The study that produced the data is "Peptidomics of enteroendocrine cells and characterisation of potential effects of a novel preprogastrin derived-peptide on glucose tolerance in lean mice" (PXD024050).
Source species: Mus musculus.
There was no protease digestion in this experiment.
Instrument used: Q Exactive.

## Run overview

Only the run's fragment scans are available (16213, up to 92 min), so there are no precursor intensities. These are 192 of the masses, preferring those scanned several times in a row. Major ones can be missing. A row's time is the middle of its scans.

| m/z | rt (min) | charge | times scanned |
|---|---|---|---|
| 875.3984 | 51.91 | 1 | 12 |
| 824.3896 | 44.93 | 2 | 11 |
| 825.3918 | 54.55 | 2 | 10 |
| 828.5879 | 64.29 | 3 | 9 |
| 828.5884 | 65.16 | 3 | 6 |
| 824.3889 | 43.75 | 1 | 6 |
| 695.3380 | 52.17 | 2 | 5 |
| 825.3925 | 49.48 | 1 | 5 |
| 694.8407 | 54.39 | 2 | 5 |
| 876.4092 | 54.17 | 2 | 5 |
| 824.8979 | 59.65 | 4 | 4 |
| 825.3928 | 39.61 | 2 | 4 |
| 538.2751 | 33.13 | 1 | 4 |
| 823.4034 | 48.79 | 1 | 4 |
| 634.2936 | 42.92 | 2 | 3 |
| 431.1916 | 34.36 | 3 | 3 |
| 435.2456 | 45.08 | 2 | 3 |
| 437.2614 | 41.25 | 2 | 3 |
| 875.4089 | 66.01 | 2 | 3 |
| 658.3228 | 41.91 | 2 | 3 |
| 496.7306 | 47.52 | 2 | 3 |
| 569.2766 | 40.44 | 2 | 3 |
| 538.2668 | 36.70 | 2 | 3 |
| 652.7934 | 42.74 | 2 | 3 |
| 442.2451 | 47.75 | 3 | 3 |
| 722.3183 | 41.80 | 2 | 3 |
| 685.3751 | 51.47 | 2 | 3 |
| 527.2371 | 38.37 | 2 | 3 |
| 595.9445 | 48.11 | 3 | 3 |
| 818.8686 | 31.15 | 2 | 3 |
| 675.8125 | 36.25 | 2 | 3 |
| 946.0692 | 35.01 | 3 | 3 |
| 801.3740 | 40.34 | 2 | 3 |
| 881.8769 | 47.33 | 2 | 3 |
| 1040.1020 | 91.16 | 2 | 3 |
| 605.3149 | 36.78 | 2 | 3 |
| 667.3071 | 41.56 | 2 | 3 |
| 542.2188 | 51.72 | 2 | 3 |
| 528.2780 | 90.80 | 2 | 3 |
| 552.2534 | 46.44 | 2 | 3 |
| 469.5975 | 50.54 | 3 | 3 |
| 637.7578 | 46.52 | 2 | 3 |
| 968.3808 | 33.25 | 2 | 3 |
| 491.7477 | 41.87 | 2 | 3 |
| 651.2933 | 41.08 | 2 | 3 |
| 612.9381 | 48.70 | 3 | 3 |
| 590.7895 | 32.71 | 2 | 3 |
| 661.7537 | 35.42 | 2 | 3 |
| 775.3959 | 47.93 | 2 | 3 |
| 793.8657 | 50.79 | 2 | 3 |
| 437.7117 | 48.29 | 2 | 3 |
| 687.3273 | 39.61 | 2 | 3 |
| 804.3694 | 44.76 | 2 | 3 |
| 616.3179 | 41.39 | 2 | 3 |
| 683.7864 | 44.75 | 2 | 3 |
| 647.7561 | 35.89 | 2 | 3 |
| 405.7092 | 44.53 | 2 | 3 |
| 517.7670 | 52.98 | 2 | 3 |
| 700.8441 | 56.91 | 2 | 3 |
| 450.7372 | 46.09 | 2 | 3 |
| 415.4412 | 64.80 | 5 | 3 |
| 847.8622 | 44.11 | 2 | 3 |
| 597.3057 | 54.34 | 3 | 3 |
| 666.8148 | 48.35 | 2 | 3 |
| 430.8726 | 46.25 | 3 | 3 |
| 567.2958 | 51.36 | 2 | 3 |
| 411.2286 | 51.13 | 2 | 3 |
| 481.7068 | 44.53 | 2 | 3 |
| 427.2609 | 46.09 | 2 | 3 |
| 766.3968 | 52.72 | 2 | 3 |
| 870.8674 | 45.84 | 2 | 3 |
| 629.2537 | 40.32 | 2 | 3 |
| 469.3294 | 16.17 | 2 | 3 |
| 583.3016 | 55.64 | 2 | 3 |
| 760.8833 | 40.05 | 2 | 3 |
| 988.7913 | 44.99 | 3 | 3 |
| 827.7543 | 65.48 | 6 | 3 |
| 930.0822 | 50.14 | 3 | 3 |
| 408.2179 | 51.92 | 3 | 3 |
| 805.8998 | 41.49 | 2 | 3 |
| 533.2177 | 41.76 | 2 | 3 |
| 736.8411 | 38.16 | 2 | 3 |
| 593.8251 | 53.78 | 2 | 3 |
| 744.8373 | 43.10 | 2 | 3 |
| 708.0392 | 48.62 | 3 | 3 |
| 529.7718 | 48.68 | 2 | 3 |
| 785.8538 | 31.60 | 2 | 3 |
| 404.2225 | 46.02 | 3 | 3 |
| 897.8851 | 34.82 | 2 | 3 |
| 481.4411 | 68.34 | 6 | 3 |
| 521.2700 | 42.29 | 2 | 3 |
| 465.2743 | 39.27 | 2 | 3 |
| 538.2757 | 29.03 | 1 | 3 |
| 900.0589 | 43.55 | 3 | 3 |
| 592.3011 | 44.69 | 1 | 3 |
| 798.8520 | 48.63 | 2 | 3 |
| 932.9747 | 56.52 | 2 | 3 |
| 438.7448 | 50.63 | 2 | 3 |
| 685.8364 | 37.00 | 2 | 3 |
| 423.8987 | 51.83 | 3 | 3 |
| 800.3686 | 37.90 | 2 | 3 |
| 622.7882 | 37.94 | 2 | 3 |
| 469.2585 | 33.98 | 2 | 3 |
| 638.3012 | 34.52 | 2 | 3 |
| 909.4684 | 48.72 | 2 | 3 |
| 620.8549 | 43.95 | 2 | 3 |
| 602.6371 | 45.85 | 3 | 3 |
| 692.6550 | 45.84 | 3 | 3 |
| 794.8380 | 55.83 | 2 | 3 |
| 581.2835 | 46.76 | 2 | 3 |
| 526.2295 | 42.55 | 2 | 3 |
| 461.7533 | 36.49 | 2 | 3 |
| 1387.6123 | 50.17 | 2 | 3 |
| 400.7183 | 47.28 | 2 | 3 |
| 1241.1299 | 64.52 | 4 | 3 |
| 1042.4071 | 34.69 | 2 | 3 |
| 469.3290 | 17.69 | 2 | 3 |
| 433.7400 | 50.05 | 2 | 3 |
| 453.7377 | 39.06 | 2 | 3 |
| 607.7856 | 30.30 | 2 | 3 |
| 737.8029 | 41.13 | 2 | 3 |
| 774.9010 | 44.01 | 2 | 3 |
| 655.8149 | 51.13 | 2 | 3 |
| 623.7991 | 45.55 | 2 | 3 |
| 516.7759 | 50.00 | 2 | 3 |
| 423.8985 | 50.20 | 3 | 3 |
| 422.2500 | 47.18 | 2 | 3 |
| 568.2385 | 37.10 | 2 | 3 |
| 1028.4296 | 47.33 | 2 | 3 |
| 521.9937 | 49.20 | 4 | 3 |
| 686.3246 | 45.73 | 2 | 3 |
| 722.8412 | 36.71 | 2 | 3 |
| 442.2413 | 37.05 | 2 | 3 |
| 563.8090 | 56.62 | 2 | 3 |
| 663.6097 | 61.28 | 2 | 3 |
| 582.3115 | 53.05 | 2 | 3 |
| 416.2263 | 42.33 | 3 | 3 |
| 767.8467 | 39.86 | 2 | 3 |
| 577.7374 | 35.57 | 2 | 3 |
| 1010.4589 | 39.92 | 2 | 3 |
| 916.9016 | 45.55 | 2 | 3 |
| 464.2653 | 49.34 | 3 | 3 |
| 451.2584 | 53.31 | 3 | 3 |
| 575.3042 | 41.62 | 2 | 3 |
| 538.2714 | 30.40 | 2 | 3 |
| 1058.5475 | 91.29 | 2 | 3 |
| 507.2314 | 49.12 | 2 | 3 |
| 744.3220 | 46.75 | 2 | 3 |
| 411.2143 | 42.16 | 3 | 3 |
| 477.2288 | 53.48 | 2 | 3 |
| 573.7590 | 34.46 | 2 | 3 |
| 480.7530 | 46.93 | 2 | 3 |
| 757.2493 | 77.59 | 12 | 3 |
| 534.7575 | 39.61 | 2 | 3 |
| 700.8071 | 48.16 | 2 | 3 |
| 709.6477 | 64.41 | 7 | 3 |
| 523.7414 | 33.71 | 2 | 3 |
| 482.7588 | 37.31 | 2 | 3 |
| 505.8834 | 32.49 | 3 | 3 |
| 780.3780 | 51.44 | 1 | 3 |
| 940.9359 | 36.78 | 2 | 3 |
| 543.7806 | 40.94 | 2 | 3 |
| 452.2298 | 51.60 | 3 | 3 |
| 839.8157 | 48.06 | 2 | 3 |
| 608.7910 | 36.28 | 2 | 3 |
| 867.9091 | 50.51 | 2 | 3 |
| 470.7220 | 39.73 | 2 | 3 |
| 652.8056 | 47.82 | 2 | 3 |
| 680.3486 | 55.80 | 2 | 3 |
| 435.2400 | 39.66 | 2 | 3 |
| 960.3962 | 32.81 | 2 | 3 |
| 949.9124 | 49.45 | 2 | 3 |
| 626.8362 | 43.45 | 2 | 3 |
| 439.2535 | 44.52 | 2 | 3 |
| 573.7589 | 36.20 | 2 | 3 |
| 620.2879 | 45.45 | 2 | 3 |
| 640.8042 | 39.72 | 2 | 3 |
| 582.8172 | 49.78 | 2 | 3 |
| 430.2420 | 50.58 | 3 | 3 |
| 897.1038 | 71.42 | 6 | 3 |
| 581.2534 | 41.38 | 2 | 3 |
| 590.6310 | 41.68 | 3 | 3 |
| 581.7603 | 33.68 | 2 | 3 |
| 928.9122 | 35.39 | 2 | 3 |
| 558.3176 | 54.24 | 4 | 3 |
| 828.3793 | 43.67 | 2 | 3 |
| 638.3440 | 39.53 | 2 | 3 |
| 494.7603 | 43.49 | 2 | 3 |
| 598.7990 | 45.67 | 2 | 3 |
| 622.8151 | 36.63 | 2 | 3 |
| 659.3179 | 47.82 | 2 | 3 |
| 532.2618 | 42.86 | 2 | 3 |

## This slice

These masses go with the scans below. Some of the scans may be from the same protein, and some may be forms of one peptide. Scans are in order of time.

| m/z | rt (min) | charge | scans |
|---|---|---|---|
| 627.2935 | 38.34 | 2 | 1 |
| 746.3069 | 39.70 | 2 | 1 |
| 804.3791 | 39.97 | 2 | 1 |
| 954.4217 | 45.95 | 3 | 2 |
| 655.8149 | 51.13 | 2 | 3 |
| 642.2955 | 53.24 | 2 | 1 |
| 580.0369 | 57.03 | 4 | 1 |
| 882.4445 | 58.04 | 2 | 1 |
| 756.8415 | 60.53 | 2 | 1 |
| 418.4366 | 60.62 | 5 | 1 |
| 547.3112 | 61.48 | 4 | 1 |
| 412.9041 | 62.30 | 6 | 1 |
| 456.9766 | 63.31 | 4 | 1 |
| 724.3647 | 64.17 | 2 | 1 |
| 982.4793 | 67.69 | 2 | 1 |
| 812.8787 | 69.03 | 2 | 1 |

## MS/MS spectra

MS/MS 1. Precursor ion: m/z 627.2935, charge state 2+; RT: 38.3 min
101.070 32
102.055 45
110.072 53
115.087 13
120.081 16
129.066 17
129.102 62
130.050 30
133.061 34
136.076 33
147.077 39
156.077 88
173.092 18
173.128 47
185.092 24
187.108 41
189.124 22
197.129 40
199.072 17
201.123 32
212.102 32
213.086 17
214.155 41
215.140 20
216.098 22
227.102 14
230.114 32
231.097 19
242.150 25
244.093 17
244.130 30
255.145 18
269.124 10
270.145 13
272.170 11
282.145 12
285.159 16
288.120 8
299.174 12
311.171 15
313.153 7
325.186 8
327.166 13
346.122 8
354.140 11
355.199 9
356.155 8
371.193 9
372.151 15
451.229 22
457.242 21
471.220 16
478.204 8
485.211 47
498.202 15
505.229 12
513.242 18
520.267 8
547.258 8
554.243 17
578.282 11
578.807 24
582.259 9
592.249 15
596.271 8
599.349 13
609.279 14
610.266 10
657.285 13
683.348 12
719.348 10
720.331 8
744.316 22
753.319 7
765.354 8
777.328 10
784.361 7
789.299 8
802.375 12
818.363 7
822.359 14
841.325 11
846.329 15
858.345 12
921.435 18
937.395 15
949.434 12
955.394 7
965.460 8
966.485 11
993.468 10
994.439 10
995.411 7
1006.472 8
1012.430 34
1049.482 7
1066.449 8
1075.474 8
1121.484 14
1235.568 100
Assigned peaks: 156.077 y1 +H, 372.151 y3 +ES, 471.220 y4 +V, 657.285 y6 +GE, 744.316 y7 +S, 478.204 y9^2+ +PN, 1012.430 y10 +G, 242.150 b2 +QL, 299.174 b3 +G, 354.140 y3-H2O, 841.325 y8-NH3, 937.395 y9-H2O, 995.411 y10-NH3, 498.202 y10-NH3^2+, 282.145 b3-NH3, 765.354 b8-H2O, 993.468 b10-H2O, 994.439 b10-NH3, 101.070 a1, 214.155 a2, 269.124 GPN internal, 356.155 GPNS internal, 102.055 imm. E, 110.072 imm. H
Proposed sequence: QLGPNSGEVESH, 0.99

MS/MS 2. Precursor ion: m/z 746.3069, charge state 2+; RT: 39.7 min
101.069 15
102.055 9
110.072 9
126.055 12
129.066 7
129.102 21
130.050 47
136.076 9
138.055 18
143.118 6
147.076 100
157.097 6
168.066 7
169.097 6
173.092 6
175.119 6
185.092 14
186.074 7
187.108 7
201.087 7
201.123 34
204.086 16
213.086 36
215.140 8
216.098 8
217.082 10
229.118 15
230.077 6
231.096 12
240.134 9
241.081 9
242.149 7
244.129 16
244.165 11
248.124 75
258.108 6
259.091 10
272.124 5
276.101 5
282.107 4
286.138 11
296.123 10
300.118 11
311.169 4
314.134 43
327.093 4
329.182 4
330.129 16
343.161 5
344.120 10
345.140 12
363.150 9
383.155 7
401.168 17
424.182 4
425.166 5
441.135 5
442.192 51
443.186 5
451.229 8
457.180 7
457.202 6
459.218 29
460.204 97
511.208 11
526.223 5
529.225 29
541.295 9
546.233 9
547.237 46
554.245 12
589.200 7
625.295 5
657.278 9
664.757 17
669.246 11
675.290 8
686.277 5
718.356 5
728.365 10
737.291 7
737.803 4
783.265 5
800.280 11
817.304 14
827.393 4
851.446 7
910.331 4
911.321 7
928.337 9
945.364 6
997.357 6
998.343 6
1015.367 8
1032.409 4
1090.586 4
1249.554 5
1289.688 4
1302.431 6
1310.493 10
Assigned peaks: 147.076 y1 +Q, 248.124 y2 +T, 363.150 y3 +D, 460.204 y4 +P, 547.237 y5 +S, 675.290 y7 +GA, 229.118 b2 +DL, 286.138 b3 +G, 343.161 b4 +G, 457.202 b5 +N, 686.277 b7 +DN, 817.304 b8 +M, 945.364 b10 +GA, 1032.409 b11 +S, 129.066 y1-H2O, 130.050 y1-NH3, 231.096 y2-NH3, 345.140 y3-H2O, 442.192 y4-H2O, 529.225 y5-H2O, 657.278 y7-H2O, 669.246 b7-NH3, 800.280 b8-NH3, 928.337 b10-NH3, 1015.367 b11-NH3, 201.123 a2, 737.291 p-H2O^2+, 737.803 p-NH3^2+, 157.097 SP-CO internal, 185.092 SP internal, 213.086 PD internal, 216.098 GAS internal, 217.082 DT internal, 230.077 ND internal, 282.107 SPD-H2O internal, 296.123 PDT-H2O internal, 300.118 SPD internal, 314.134 PDT internal, 344.120 NDN internal, 401.168 SPDT internal, 101.069 imm. Q
Proposed sequence: DLGGNDNMGASPDTQ, 0.99

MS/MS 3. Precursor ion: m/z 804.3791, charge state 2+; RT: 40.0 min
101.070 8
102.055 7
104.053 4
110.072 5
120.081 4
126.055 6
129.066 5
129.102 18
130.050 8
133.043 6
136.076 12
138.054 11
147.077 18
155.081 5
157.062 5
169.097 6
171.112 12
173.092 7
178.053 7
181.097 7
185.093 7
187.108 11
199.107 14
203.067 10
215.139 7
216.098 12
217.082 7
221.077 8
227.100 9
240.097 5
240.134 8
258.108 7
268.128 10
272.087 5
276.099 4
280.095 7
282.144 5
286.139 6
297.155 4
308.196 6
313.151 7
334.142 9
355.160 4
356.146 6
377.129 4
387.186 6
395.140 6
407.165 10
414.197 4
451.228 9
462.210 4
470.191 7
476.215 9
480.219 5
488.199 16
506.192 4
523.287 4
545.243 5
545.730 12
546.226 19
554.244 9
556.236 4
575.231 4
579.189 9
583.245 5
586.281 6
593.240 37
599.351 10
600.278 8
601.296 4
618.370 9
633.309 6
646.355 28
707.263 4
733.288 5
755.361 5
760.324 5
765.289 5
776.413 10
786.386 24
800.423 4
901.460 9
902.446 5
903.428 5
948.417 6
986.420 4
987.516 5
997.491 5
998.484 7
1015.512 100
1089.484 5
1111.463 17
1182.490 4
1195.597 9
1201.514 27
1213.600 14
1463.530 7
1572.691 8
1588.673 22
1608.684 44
Assigned peaks: 221.077 y2 +DS, 395.140 y4 +SS, 593.240 y6 +PT, 599.351 b5, 800.423 b8 +SGG, 901.460 b9 +T, 1015.512 b10 +N, 1213.600 b12 +PT, 203.067 y2-H2O, 377.129 y4-H2O, 575.231 y6-H2O, 997.491 b10-H2O, 998.484 b10-NH3, 1195.597 b12-H2O, 987.516 a10, 216.098 GGT internal, 268.128 PTS-H2O internal, 286.139 PTS internal, 313.151 TNP internal, 387.186 LESG internal, 414.197 TNPT internal, 488.199 PTSSD internal, 102.055 imm. E
Proposed sequence: LSRLESGGTNPTSSDS, 0.90

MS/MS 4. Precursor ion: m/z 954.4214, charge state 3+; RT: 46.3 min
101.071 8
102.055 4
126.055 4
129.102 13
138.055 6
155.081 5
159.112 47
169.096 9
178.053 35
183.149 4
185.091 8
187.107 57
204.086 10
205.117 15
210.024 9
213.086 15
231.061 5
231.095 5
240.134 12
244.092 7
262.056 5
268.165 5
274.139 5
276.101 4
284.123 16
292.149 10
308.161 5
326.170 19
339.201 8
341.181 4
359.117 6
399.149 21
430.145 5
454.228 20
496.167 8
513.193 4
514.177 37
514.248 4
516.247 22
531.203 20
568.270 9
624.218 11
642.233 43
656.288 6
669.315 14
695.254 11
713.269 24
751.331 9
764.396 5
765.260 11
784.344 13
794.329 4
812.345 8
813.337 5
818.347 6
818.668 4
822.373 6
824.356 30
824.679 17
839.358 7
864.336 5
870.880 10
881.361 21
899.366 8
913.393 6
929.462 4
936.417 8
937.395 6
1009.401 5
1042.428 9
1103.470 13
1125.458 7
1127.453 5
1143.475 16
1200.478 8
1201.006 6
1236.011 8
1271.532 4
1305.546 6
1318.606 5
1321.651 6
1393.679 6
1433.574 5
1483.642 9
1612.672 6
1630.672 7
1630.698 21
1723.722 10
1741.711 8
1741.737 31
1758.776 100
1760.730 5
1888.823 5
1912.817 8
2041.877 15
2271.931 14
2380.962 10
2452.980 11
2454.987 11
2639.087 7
Assigned peaks: no ion series assigned
Proposed sequence: no reliable match

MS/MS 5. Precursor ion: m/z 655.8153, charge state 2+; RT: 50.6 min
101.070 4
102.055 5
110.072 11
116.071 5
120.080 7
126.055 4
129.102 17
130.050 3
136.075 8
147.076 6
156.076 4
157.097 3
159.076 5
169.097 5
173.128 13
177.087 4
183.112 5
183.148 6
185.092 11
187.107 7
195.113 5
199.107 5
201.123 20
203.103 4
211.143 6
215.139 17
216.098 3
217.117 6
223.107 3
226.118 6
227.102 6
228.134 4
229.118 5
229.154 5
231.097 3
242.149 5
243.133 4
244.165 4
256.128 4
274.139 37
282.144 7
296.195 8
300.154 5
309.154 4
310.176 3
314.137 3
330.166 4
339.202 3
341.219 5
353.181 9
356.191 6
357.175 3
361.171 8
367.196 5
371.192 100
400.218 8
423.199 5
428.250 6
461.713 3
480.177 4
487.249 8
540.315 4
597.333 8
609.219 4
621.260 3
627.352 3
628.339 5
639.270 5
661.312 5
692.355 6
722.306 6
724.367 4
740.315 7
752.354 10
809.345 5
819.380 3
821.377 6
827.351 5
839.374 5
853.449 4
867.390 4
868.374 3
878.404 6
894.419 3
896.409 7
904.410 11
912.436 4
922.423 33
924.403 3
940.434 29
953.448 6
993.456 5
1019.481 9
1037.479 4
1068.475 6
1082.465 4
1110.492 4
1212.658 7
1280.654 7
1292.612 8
Assigned peaks: 177.087 y2 +SA, 274.139 y3 +P, 371.192 y4 +P, 868.374 y9, 1110.492 y11 +LE, 201.123 b2 +LS, 752.354 b7, 940.434 b9 +ST, 1037.479 b10 +P, 159.076 y2-H2O, 256.128 y3-H2O, 353.181 y4-H2O, 183.112 b2-H2O, 296.195 b3-H2O, 821.377 b8-H2O, 922.423 b9-H2O, 461.713 b9-H2O^2+, 1019.481 b10-H2O, 173.128 a2, 912.436 a9, 157.097 PS-CO internal, 185.092 PS internal, 195.113 PP internal, 199.107 TP internal, 215.139 LE-CO internal, 243.133 LE internal, 282.144 PPS internal, 300.154 LEG internal, 330.166 SLE internal, 423.199 HSTP internal, 102.055 imm. E, 110.072 imm. H
Proposed sequence: LSLEGDHSTPPSA, 0.99

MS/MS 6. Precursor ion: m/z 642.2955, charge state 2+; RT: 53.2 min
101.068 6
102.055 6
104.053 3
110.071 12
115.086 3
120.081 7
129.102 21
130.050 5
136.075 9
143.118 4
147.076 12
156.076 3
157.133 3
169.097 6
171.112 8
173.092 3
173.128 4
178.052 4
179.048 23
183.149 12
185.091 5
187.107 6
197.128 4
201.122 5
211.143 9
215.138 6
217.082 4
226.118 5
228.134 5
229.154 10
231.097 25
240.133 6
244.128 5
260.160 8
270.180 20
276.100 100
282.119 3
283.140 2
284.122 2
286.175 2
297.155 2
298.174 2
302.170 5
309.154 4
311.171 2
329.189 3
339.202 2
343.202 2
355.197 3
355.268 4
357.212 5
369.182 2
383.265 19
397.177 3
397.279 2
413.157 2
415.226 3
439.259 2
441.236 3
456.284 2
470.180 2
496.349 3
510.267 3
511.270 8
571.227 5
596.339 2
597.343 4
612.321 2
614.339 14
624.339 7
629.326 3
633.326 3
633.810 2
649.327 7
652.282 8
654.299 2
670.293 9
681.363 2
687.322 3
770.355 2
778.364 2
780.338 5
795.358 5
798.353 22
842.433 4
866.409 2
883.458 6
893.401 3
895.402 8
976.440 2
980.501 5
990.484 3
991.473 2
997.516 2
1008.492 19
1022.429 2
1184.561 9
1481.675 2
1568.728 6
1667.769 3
Assigned peaks: 179.048 y1 +C(cam), 276.100 y2 +P, 282.119 b3 +GSH, 413.157 b4 +M, 470.180 b5 +G, 571.227 b6 +T, 670.293 b7 +V, 798.353 b8 +Q, 895.402 b9 +P, 1008.492 b10 +I, 652.282 b7-H2O, 780.338 b8-H2O, 990.484 b10-H2O, 770.355 a8, 980.501 a10, 339.202 QPI internal, 104.053 imm. M, 110.071 imm. H
Proposed sequence: GSHMGTVQPIPC(cam), 0.99

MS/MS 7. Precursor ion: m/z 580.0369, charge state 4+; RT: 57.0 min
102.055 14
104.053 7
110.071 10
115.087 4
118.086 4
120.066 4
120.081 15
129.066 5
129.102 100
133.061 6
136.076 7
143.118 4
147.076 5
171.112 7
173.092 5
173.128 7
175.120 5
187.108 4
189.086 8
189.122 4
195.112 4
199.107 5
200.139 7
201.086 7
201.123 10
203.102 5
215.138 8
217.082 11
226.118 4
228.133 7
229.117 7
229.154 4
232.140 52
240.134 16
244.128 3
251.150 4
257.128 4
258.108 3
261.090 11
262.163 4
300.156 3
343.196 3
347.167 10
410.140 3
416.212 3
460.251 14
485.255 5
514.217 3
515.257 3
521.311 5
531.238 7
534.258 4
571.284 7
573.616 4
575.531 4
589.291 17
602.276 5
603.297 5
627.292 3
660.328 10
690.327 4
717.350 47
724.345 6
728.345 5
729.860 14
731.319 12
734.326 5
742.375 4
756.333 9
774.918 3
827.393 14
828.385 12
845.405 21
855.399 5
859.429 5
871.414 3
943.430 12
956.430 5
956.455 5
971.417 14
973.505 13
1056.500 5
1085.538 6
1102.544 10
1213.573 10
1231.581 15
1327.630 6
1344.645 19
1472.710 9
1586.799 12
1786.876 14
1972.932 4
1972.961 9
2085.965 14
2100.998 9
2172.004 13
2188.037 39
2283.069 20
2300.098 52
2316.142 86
Assigned peaks: 175.120 y1 +R, 232.140 y2 +G, 347.167 y3 +D, 460.251 y4 +I, 589.291 y5 +E, 660.328 y6 +A, 717.350 y7 +G, 845.405 y8 +Q, 973.505 y9 +K, 1102.544 y10 +E, 1231.581 y11 +E, 729.860 y13^2+ +NL, 1586.799 y14 +K, 1786.876 y16 +AE, 1972.961 y18 +AD, 173.092 b3^2+ +KSE, 416.212 b4 +A, 531.238 b5 +D, 602.276 b6 +A, 731.319 b7 +E, 1472.710 b13, 534.258 b14^3+ +Q, 2085.965 b19, 571.284 y5-H2O, 827.393 y8-H2O, 828.385 y8-NH3, 1213.573 y11-H2O, 1327.630 y12-NH3, 2172.004 y20-NH3, 199.107 b2-NH3, 514.217 b5-NH3, 956.430 b9-NH3, 728.345 b13-NH3^2+, 575.531 p-H2O^4+, 129.066 GA internal, 189.086 SE-CO internal, 200.139 NL-CO internal, 201.086 EA internal, 201.123 ID-CO internal, 217.082 SE internal, 228.133 NL internal, 229.117 ID internal, 258.108 ADA internal, 102.055 imm. E
Proposed sequence: KSEADAEKNLEEKQGAEIDGR, 0.99

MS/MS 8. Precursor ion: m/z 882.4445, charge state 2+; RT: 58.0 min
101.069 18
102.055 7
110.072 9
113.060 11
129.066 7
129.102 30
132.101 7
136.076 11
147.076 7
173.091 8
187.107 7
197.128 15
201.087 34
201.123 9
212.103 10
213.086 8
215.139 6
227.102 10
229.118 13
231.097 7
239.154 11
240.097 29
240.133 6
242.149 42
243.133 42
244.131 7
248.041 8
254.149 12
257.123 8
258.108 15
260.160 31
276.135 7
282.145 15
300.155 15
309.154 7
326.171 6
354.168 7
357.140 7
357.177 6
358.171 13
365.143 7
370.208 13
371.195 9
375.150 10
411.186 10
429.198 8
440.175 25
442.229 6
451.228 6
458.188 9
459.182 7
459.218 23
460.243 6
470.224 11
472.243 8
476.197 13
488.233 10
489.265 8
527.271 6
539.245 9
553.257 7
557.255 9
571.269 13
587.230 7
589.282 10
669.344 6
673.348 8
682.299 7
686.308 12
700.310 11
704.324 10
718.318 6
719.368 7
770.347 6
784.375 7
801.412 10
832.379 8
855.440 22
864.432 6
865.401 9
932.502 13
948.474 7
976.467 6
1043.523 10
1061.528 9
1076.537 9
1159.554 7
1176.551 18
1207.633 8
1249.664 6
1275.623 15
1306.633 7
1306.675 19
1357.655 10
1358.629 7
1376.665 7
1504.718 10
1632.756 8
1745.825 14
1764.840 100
Assigned peaks: 132.101 y1 +L, 260.160 y2 +Q, 489.265 y4 +TQ, 932.502 y8, 1207.633 y10 +FQ, 201.087 b2 +EA, 300.155 b3 +V, 429.198 b4 +E, 557.255 b5 +Q, 704.324 b6 +F, 832.379 b7 +Q, 1061.528 b9 +KT, 1176.551 b10 +D, 1275.623 b11 +V, 1376.665 b12 +T, 1504.718 b13 +Q, 242.149 y2-H2O, 243.133 y2-NH3, 370.208 y3-H2O, 371.195 y3-NH3, 472.243 y4-NH3, 282.145 b3-H2O, 411.186 b4-H2O, 539.245 b5-H2O, 686.308 b6-H2O, 1043.523 b9-H2O, 102.055 a1, 173.091 a2, 357.177 VEQ internal, 358.171 TQQ internal, 101.069 imm. Q
Proposed sequence: EAVEQFQKTDVTQQL, 0.99

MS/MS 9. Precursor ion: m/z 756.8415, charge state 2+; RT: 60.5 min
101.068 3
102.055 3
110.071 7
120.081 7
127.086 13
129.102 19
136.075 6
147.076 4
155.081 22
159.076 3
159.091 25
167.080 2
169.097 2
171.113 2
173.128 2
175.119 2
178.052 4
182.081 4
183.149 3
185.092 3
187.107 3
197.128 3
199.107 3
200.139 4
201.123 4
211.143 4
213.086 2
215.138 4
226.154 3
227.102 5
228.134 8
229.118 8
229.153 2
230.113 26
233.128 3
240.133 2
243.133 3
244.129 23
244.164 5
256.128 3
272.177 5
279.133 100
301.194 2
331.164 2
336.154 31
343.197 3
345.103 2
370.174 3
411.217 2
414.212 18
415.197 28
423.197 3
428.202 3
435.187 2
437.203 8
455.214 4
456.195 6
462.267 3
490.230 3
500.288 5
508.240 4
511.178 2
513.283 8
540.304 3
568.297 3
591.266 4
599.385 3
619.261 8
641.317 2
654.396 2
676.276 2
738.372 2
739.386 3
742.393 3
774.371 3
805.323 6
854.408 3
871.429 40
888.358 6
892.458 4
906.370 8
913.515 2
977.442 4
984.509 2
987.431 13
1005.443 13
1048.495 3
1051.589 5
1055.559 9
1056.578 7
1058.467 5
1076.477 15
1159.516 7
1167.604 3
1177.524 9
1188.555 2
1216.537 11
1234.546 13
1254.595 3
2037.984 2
Assigned peaks: 182.081 y1 +Y, 279.133 y2 +P, 336.154 y3 +G, 437.203 y4 +T, 508.240 y5 +A, 456.195 b5, 619.261 b6 +Y, 676.276 b7 +G, 805.323 b8 +E, 906.370 b9 +T, 1005.443 b10 +V, 1076.477 b11 +A, 1177.524 b12 +T, 1234.546 b13 +G, 490.230 y5-H2O, 888.358 b9-H2O, 987.431 b10-H2O, 1058.467 b11-H2O, 1159.516 b12-H2O, 1216.537 b13-H2O, 428.202 a5, 591.266 a6, 977.442 a10, 230.113 ATG internal, 256.128 TGP internal, 102.055 imm. E, 110.071 imm. H, 120.081 imm. F, 136.075 imm. Y
Proposed sequence: GFGGHYGETVATGPY, 0.99

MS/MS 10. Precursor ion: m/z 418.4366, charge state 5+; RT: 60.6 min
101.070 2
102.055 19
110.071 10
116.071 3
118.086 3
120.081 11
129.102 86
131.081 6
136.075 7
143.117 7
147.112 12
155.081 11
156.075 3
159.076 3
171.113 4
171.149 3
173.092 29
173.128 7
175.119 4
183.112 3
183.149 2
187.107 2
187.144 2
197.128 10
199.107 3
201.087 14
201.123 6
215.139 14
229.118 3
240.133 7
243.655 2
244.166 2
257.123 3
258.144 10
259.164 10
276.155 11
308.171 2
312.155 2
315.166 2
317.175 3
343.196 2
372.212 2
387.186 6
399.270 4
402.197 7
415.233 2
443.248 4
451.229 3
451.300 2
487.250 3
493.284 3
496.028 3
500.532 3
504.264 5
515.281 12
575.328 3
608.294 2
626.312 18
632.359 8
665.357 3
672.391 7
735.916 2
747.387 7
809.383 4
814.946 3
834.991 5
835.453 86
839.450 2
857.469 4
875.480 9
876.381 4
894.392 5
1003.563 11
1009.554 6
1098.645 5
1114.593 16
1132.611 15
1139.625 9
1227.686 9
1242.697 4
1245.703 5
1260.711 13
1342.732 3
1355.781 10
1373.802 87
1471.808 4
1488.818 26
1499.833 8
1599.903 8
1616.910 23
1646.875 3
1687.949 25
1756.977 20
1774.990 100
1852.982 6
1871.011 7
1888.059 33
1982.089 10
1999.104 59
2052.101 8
Assigned peaks: 147.112 y1 +K, 276.155 y2 +E, 504.264 y4 +VE, 632.359 y5 +K, 747.387 y6 +D, 875.480 y7 +K, 1003.563 y8 +K, 1132.611 y9 +E, 1260.711 y10 +K, 1373.802 y11 +L, 1488.818 y12 +D, 1616.910 y13 +K, 1687.949 y14 +A, 1774.990 y15 +S, 1888.059 y16 +L, 201.087 b2 +AE, 129.102 y1-H2O, 258.144 y2-H2O, 387.186 y3-H2O, 308.171 y5-NH3^2+, 857.469 y7-H2O, 493.284 y8-H2O^2+, 1114.593 y9-H2O, 1242.697 y10-H2O, 1355.781 y11-H2O, 1471.808 y12-NH3, 735.916 y12-H2O^2+, 1599.903 y13-NH3, 1756.977 y15-H2O, 1999.104 y17-H2O, 173.092 a2, 131.081 SA-CO internal, 159.076 SA internal, 173.128 LS-CO internal, 183.112 LS-H2O internal, 201.123 LS internal, 229.118 DL internal, 315.166 AKD internal, 343.196 DKV internal, 402.197 SAKD internal, 102.055 imm. E
Proposed sequence: AELSAKDLKEKKDKVEEK, 0.99

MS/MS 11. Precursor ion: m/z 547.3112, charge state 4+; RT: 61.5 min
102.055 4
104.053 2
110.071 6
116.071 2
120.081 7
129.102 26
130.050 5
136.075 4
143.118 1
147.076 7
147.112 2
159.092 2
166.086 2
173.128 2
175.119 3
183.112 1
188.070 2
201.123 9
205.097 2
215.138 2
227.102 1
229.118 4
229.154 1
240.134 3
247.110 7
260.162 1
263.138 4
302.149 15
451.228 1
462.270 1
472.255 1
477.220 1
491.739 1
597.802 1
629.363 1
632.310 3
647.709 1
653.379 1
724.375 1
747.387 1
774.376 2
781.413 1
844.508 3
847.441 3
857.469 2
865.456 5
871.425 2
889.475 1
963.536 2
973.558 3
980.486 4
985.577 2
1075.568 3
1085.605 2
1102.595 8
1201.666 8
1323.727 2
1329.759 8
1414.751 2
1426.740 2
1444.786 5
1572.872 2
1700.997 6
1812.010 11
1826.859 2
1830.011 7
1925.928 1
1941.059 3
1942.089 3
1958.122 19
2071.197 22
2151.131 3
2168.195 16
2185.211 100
Assigned peaks: 175.119 y1 +R, 844.508 y7, 973.558 y8 +E, 1102.595 y9 +E, 1201.666 y10 +V, 1329.759 y11 +K, 1444.786 y12 +D, 1572.872 y13 +K, 1700.997 y14 +K, 1830.011 y15 +E, 1958.122 y16 +K, 653.379 y16^3+, 2071.197 y17 +L, 229.118 b2 +DL, 857.469 b7, 985.577 b8 +K, 1812.010 y15-H2O, 1941.059 y16-NH3, 201.123 a2, 102.055 imm. E
Proposed sequence: DLKEKKDKVEEKAGRKER, 0.99

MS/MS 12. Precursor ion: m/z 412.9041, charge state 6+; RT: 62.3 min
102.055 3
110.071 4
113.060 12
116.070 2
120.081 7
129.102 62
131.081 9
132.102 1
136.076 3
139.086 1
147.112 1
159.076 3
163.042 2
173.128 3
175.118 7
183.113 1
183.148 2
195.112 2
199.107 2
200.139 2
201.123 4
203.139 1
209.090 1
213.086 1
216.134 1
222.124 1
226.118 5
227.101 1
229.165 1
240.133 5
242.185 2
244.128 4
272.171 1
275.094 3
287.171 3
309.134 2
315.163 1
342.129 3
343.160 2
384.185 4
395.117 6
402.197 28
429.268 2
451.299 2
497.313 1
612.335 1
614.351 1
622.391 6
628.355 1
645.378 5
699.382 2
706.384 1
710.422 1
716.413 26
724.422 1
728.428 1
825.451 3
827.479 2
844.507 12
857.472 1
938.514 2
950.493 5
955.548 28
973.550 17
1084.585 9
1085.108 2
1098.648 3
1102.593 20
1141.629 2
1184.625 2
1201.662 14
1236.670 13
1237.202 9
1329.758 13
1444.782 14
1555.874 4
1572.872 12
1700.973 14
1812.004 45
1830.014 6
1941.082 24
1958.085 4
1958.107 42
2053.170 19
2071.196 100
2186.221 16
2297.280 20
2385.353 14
Relative to scan 11, this peptide measures about 286.17 Da heavier. Shared peaks include that scan's y10, y11, y12, y13, y14, y15, y16 and y17.
Assigned peaks: 175.118 y1 +R, 645.378 y5, 716.413 y6 +A, 844.507 y7 +K, 973.550 y8 +E, 1102.593 y9 +E, 1201.662 y10 +V, 1329.758 y11 +K, 1444.782 y12 +D, 1572.872 y13 +K, 1700.973 y14 +K, 1830.014 y15 +E, 1958.107 y16 +K, 2071.196 y17 +L, 2186.221 y18 +D, 2385.353 y20 +AK, 159.076 b2 +SA, 287.171 b3 +K, 402.197 b4 +D, 1085.108 b19^2+, 628.355 y5-NH3, 699.382 y6-NH3, 827.479 y7-NH3, 955.548 y8-H2O, 1084.585 y9-H2O, 1184.625 y10-NH3, 1812.004 y15-H2O, 1941.082 y16-NH3, 2053.170 y17-H2O, 2297.280 y19-NH3, 384.185 b4-H2O, 131.081 a2, 200.139 AK internal, 216.134 KD-CO internal, 242.185 LK internal, 244.128 KD internal, 315.163 AKD internal, 102.055 imm. E
Proposed sequence: SAKDLKEKKDKVEEKAGRKER, 0.99

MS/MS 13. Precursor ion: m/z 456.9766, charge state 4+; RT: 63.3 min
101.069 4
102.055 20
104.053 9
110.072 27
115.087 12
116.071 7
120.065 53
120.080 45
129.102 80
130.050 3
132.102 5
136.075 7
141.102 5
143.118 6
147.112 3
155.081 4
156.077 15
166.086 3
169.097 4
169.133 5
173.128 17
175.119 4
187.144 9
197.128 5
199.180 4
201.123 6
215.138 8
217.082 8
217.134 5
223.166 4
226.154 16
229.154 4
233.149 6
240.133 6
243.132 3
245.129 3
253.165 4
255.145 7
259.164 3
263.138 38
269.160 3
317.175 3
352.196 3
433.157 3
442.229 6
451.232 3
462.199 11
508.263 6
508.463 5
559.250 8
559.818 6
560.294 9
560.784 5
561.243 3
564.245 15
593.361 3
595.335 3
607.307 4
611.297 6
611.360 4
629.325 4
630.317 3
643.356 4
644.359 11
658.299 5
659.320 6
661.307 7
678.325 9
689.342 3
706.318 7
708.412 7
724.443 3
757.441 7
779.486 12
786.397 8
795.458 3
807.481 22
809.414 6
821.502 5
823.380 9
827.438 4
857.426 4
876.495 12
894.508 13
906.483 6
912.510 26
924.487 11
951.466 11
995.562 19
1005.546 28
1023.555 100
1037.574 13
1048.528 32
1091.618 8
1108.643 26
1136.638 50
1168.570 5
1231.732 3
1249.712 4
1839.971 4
Assigned peaks: 166.086 y1 +F, 263.138 y2 +P, 607.307 y5 +SEK, 823.380 y7 +TD, 951.466 y8 +K, 1048.528 y9 +P, 560.294 y10^2+ +A, 462.199 b4, 559.250 b5 +P, 706.318 b6 +F, 245.129 y2-H2O, 678.325 a6, 102.055 imm. E, 104.053 imm. M, 120.080 imm. F
Proposed sequence: MKSDPFAPKTDSEKPF, 0.99

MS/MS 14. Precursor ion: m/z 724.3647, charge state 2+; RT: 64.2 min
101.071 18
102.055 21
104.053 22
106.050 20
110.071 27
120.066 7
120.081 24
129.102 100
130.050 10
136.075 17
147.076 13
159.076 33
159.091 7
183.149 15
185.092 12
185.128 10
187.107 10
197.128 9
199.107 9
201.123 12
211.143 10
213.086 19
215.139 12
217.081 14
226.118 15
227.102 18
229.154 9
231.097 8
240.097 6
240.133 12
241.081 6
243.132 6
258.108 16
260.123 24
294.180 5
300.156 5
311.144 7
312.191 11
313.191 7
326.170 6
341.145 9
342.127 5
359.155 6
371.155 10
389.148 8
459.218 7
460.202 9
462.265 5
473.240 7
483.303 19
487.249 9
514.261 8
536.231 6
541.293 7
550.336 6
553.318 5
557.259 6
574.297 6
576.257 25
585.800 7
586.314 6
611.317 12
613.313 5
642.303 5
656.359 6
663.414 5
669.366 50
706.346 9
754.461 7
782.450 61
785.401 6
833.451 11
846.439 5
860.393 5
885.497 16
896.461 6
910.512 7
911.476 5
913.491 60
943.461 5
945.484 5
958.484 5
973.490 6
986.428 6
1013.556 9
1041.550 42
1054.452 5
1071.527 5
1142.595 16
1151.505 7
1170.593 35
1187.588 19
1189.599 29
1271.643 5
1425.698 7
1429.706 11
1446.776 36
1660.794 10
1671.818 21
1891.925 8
Assigned peaks: 120.066 y1 +T, 483.303 b4, 669.366 b6 +GE, 782.450 b7 +I, 913.491 b8 +M, 1041.550 b9 +Q, 1170.593 b10 +E, 585.800 b10^2+, 1271.643 b11 +T, 102.055 y1-H2O, 159.076 y2-H2O, 260.123 y3-H2O, 896.461 b8-NH3, 754.461 a7, 885.497 a8, 1013.556 a9, 1142.595 a10, 300.156 GEI internal, 341.145 QET-H2O internal, 359.155 QET internal, 389.148 MQE internal, 101.071 imm. Q, 104.053 imm. M
Proposed sequence: NRLVGEIMQETGT, 0.99

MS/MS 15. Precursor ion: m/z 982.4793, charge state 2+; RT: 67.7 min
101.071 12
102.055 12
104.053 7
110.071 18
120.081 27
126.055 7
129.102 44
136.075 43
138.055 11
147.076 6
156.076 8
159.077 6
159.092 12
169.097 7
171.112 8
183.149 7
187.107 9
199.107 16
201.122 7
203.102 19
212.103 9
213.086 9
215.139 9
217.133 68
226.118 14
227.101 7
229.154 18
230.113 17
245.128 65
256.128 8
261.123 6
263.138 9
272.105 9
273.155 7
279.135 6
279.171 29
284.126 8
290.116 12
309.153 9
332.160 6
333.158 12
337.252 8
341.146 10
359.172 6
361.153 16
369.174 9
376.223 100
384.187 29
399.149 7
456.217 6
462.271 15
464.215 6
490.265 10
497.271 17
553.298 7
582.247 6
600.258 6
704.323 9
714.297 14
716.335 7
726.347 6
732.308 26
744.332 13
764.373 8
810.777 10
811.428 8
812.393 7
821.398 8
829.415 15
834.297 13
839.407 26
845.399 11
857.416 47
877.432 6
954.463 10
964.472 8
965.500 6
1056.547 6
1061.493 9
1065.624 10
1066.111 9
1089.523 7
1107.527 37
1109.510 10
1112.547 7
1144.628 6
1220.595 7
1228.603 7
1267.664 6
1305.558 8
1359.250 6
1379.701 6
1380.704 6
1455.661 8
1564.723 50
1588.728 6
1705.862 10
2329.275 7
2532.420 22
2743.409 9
Assigned peaks: 279.171 y2 +FL, 376.223 y3 +P, 490.265 y4 +N, 1107.527 y11, 290.116 b3 +MTG, 361.153 b4 +A, 744.332 b8, 857.416 b9 +L, 954.463 b10 +P, 1112.547 b12 +TG, 1588.728 b17, 1089.523 y11-H2O, 272.105 b3-H2O, 839.407 b9-H2O, 333.158 a4, 716.335 a8, 212.103 TGA-H2O internal, 226.118 GAP internal, 230.113 TGA internal, 256.128 PTG internal, 359.172 NPF internal, 384.187 PTGQ internal, 497.271 PTGQL internal, 101.071 imm. Q, 104.053 imm. M, 120.081 imm. F
Proposed sequence: MTGAPTGQLPTGSSSTNPFL, 0.90

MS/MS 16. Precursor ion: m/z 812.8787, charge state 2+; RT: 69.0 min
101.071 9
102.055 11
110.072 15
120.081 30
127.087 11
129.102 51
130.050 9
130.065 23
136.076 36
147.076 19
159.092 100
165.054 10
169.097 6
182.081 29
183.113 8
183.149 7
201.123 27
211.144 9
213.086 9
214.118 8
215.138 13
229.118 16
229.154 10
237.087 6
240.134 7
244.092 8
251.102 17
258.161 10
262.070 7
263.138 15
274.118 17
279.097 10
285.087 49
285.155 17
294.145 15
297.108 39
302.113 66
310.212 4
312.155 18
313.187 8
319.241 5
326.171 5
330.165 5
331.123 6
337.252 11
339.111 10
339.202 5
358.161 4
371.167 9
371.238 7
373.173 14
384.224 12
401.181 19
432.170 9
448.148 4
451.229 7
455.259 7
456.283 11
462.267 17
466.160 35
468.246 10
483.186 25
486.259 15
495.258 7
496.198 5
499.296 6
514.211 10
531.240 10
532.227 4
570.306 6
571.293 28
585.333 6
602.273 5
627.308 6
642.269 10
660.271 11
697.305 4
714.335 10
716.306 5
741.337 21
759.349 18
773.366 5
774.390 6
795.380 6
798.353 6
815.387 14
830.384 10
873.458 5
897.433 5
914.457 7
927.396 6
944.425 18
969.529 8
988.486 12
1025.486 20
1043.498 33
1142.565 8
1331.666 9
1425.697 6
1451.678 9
Assigned peaks: 182.081 y1 +Y, 297.108 y2 +D, 483.186 y3 +W, 229.118 b2 +EV, 330.165 b3 +T, 532.227 b5 +SD, 759.349 b7 +QV, 830.384 b8 +A, 944.425 b9 +N, 1043.498 b10 +V, 1142.565 b11 +V, 279.097 y2-H2O, 312.155 b3-H2O, 514.211 b5-H2O, 642.269 b6-H2O, 741.337 b7-H2O, 927.396 b9-NH3, 1025.486 b10-H2O, 102.055 a1, 201.123 a2, 285.155 VAN internal, 313.187 NVV internal, 331.123 SDQ internal, 384.224 VANV internal, 401.181 VWD internal, 432.170 TSDQ internal, 101.071 imm. Q, 136.076 imm. Y, 159.092 imm. W
Proposed sequence: EVTSDQVANVVWDY, 0.99

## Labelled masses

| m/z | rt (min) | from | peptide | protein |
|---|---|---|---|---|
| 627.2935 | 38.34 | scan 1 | QLGPNSGEVESH | Apoa4 |
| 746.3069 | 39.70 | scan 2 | DLGGNDNMGASPDTQ | Pigr |
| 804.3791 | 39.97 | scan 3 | LSRLESGGTNPTSSDS | Ppp1r12b |
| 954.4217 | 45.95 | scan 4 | unassigned | - |
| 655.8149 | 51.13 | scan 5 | LSLEGDHSTPPSA | Anxa2 |
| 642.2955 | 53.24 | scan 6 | GSHMGTVQPIPC(cam) | FAM120A |
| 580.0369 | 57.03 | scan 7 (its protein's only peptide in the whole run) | KSEADAEKNLEEKQGAEIDGR | Ncl (rests on one peptide) |
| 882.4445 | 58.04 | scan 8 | EAVEQFQKTDVTQQL | Apoa4 |
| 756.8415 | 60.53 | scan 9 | GFGGHYGETVATGPY | FAM120A |
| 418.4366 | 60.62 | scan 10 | AELSAKDLKEKKDKVEEK | Ptms |
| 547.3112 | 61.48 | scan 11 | DLKEKKDKVEEKAGRKER | Ptms |
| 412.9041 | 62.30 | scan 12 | SAKDLKEKKDKVEEKAGRKER | Ptms |
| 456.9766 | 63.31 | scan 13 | MKSDPFAPKTDSEKPF | Thrap3 |
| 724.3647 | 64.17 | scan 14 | NRLVGEIMQETGT | Hdlbp |
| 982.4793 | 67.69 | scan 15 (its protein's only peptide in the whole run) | MTGAPTGQLPTGSSSTNPFL | Agfg1 (rests on one peptide) |
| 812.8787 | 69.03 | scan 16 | EVTSDQVANVVWDY | Apoa4 |

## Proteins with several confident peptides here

- Scans 1, 8 and 16: 3 peptides of Apolipoprotein A-IV (Apoa4, P06728). These scans cover residues 21-34, 44-58 and 328-339 of its 395 residues.
- Scans 6 and 9: 2 peptides of Constitutive coactivator of PPAR-gamma-like protein 1 (FAM120A, Q6A0A9). These scans cover residues 518-529 and 891-905 of its 1112 residues.
- Scans 10, 11 and 12: 3 peptides of Parathymosin (Ptms, Q9D0J8). These scans cover residues 10-33 of its 101 residues.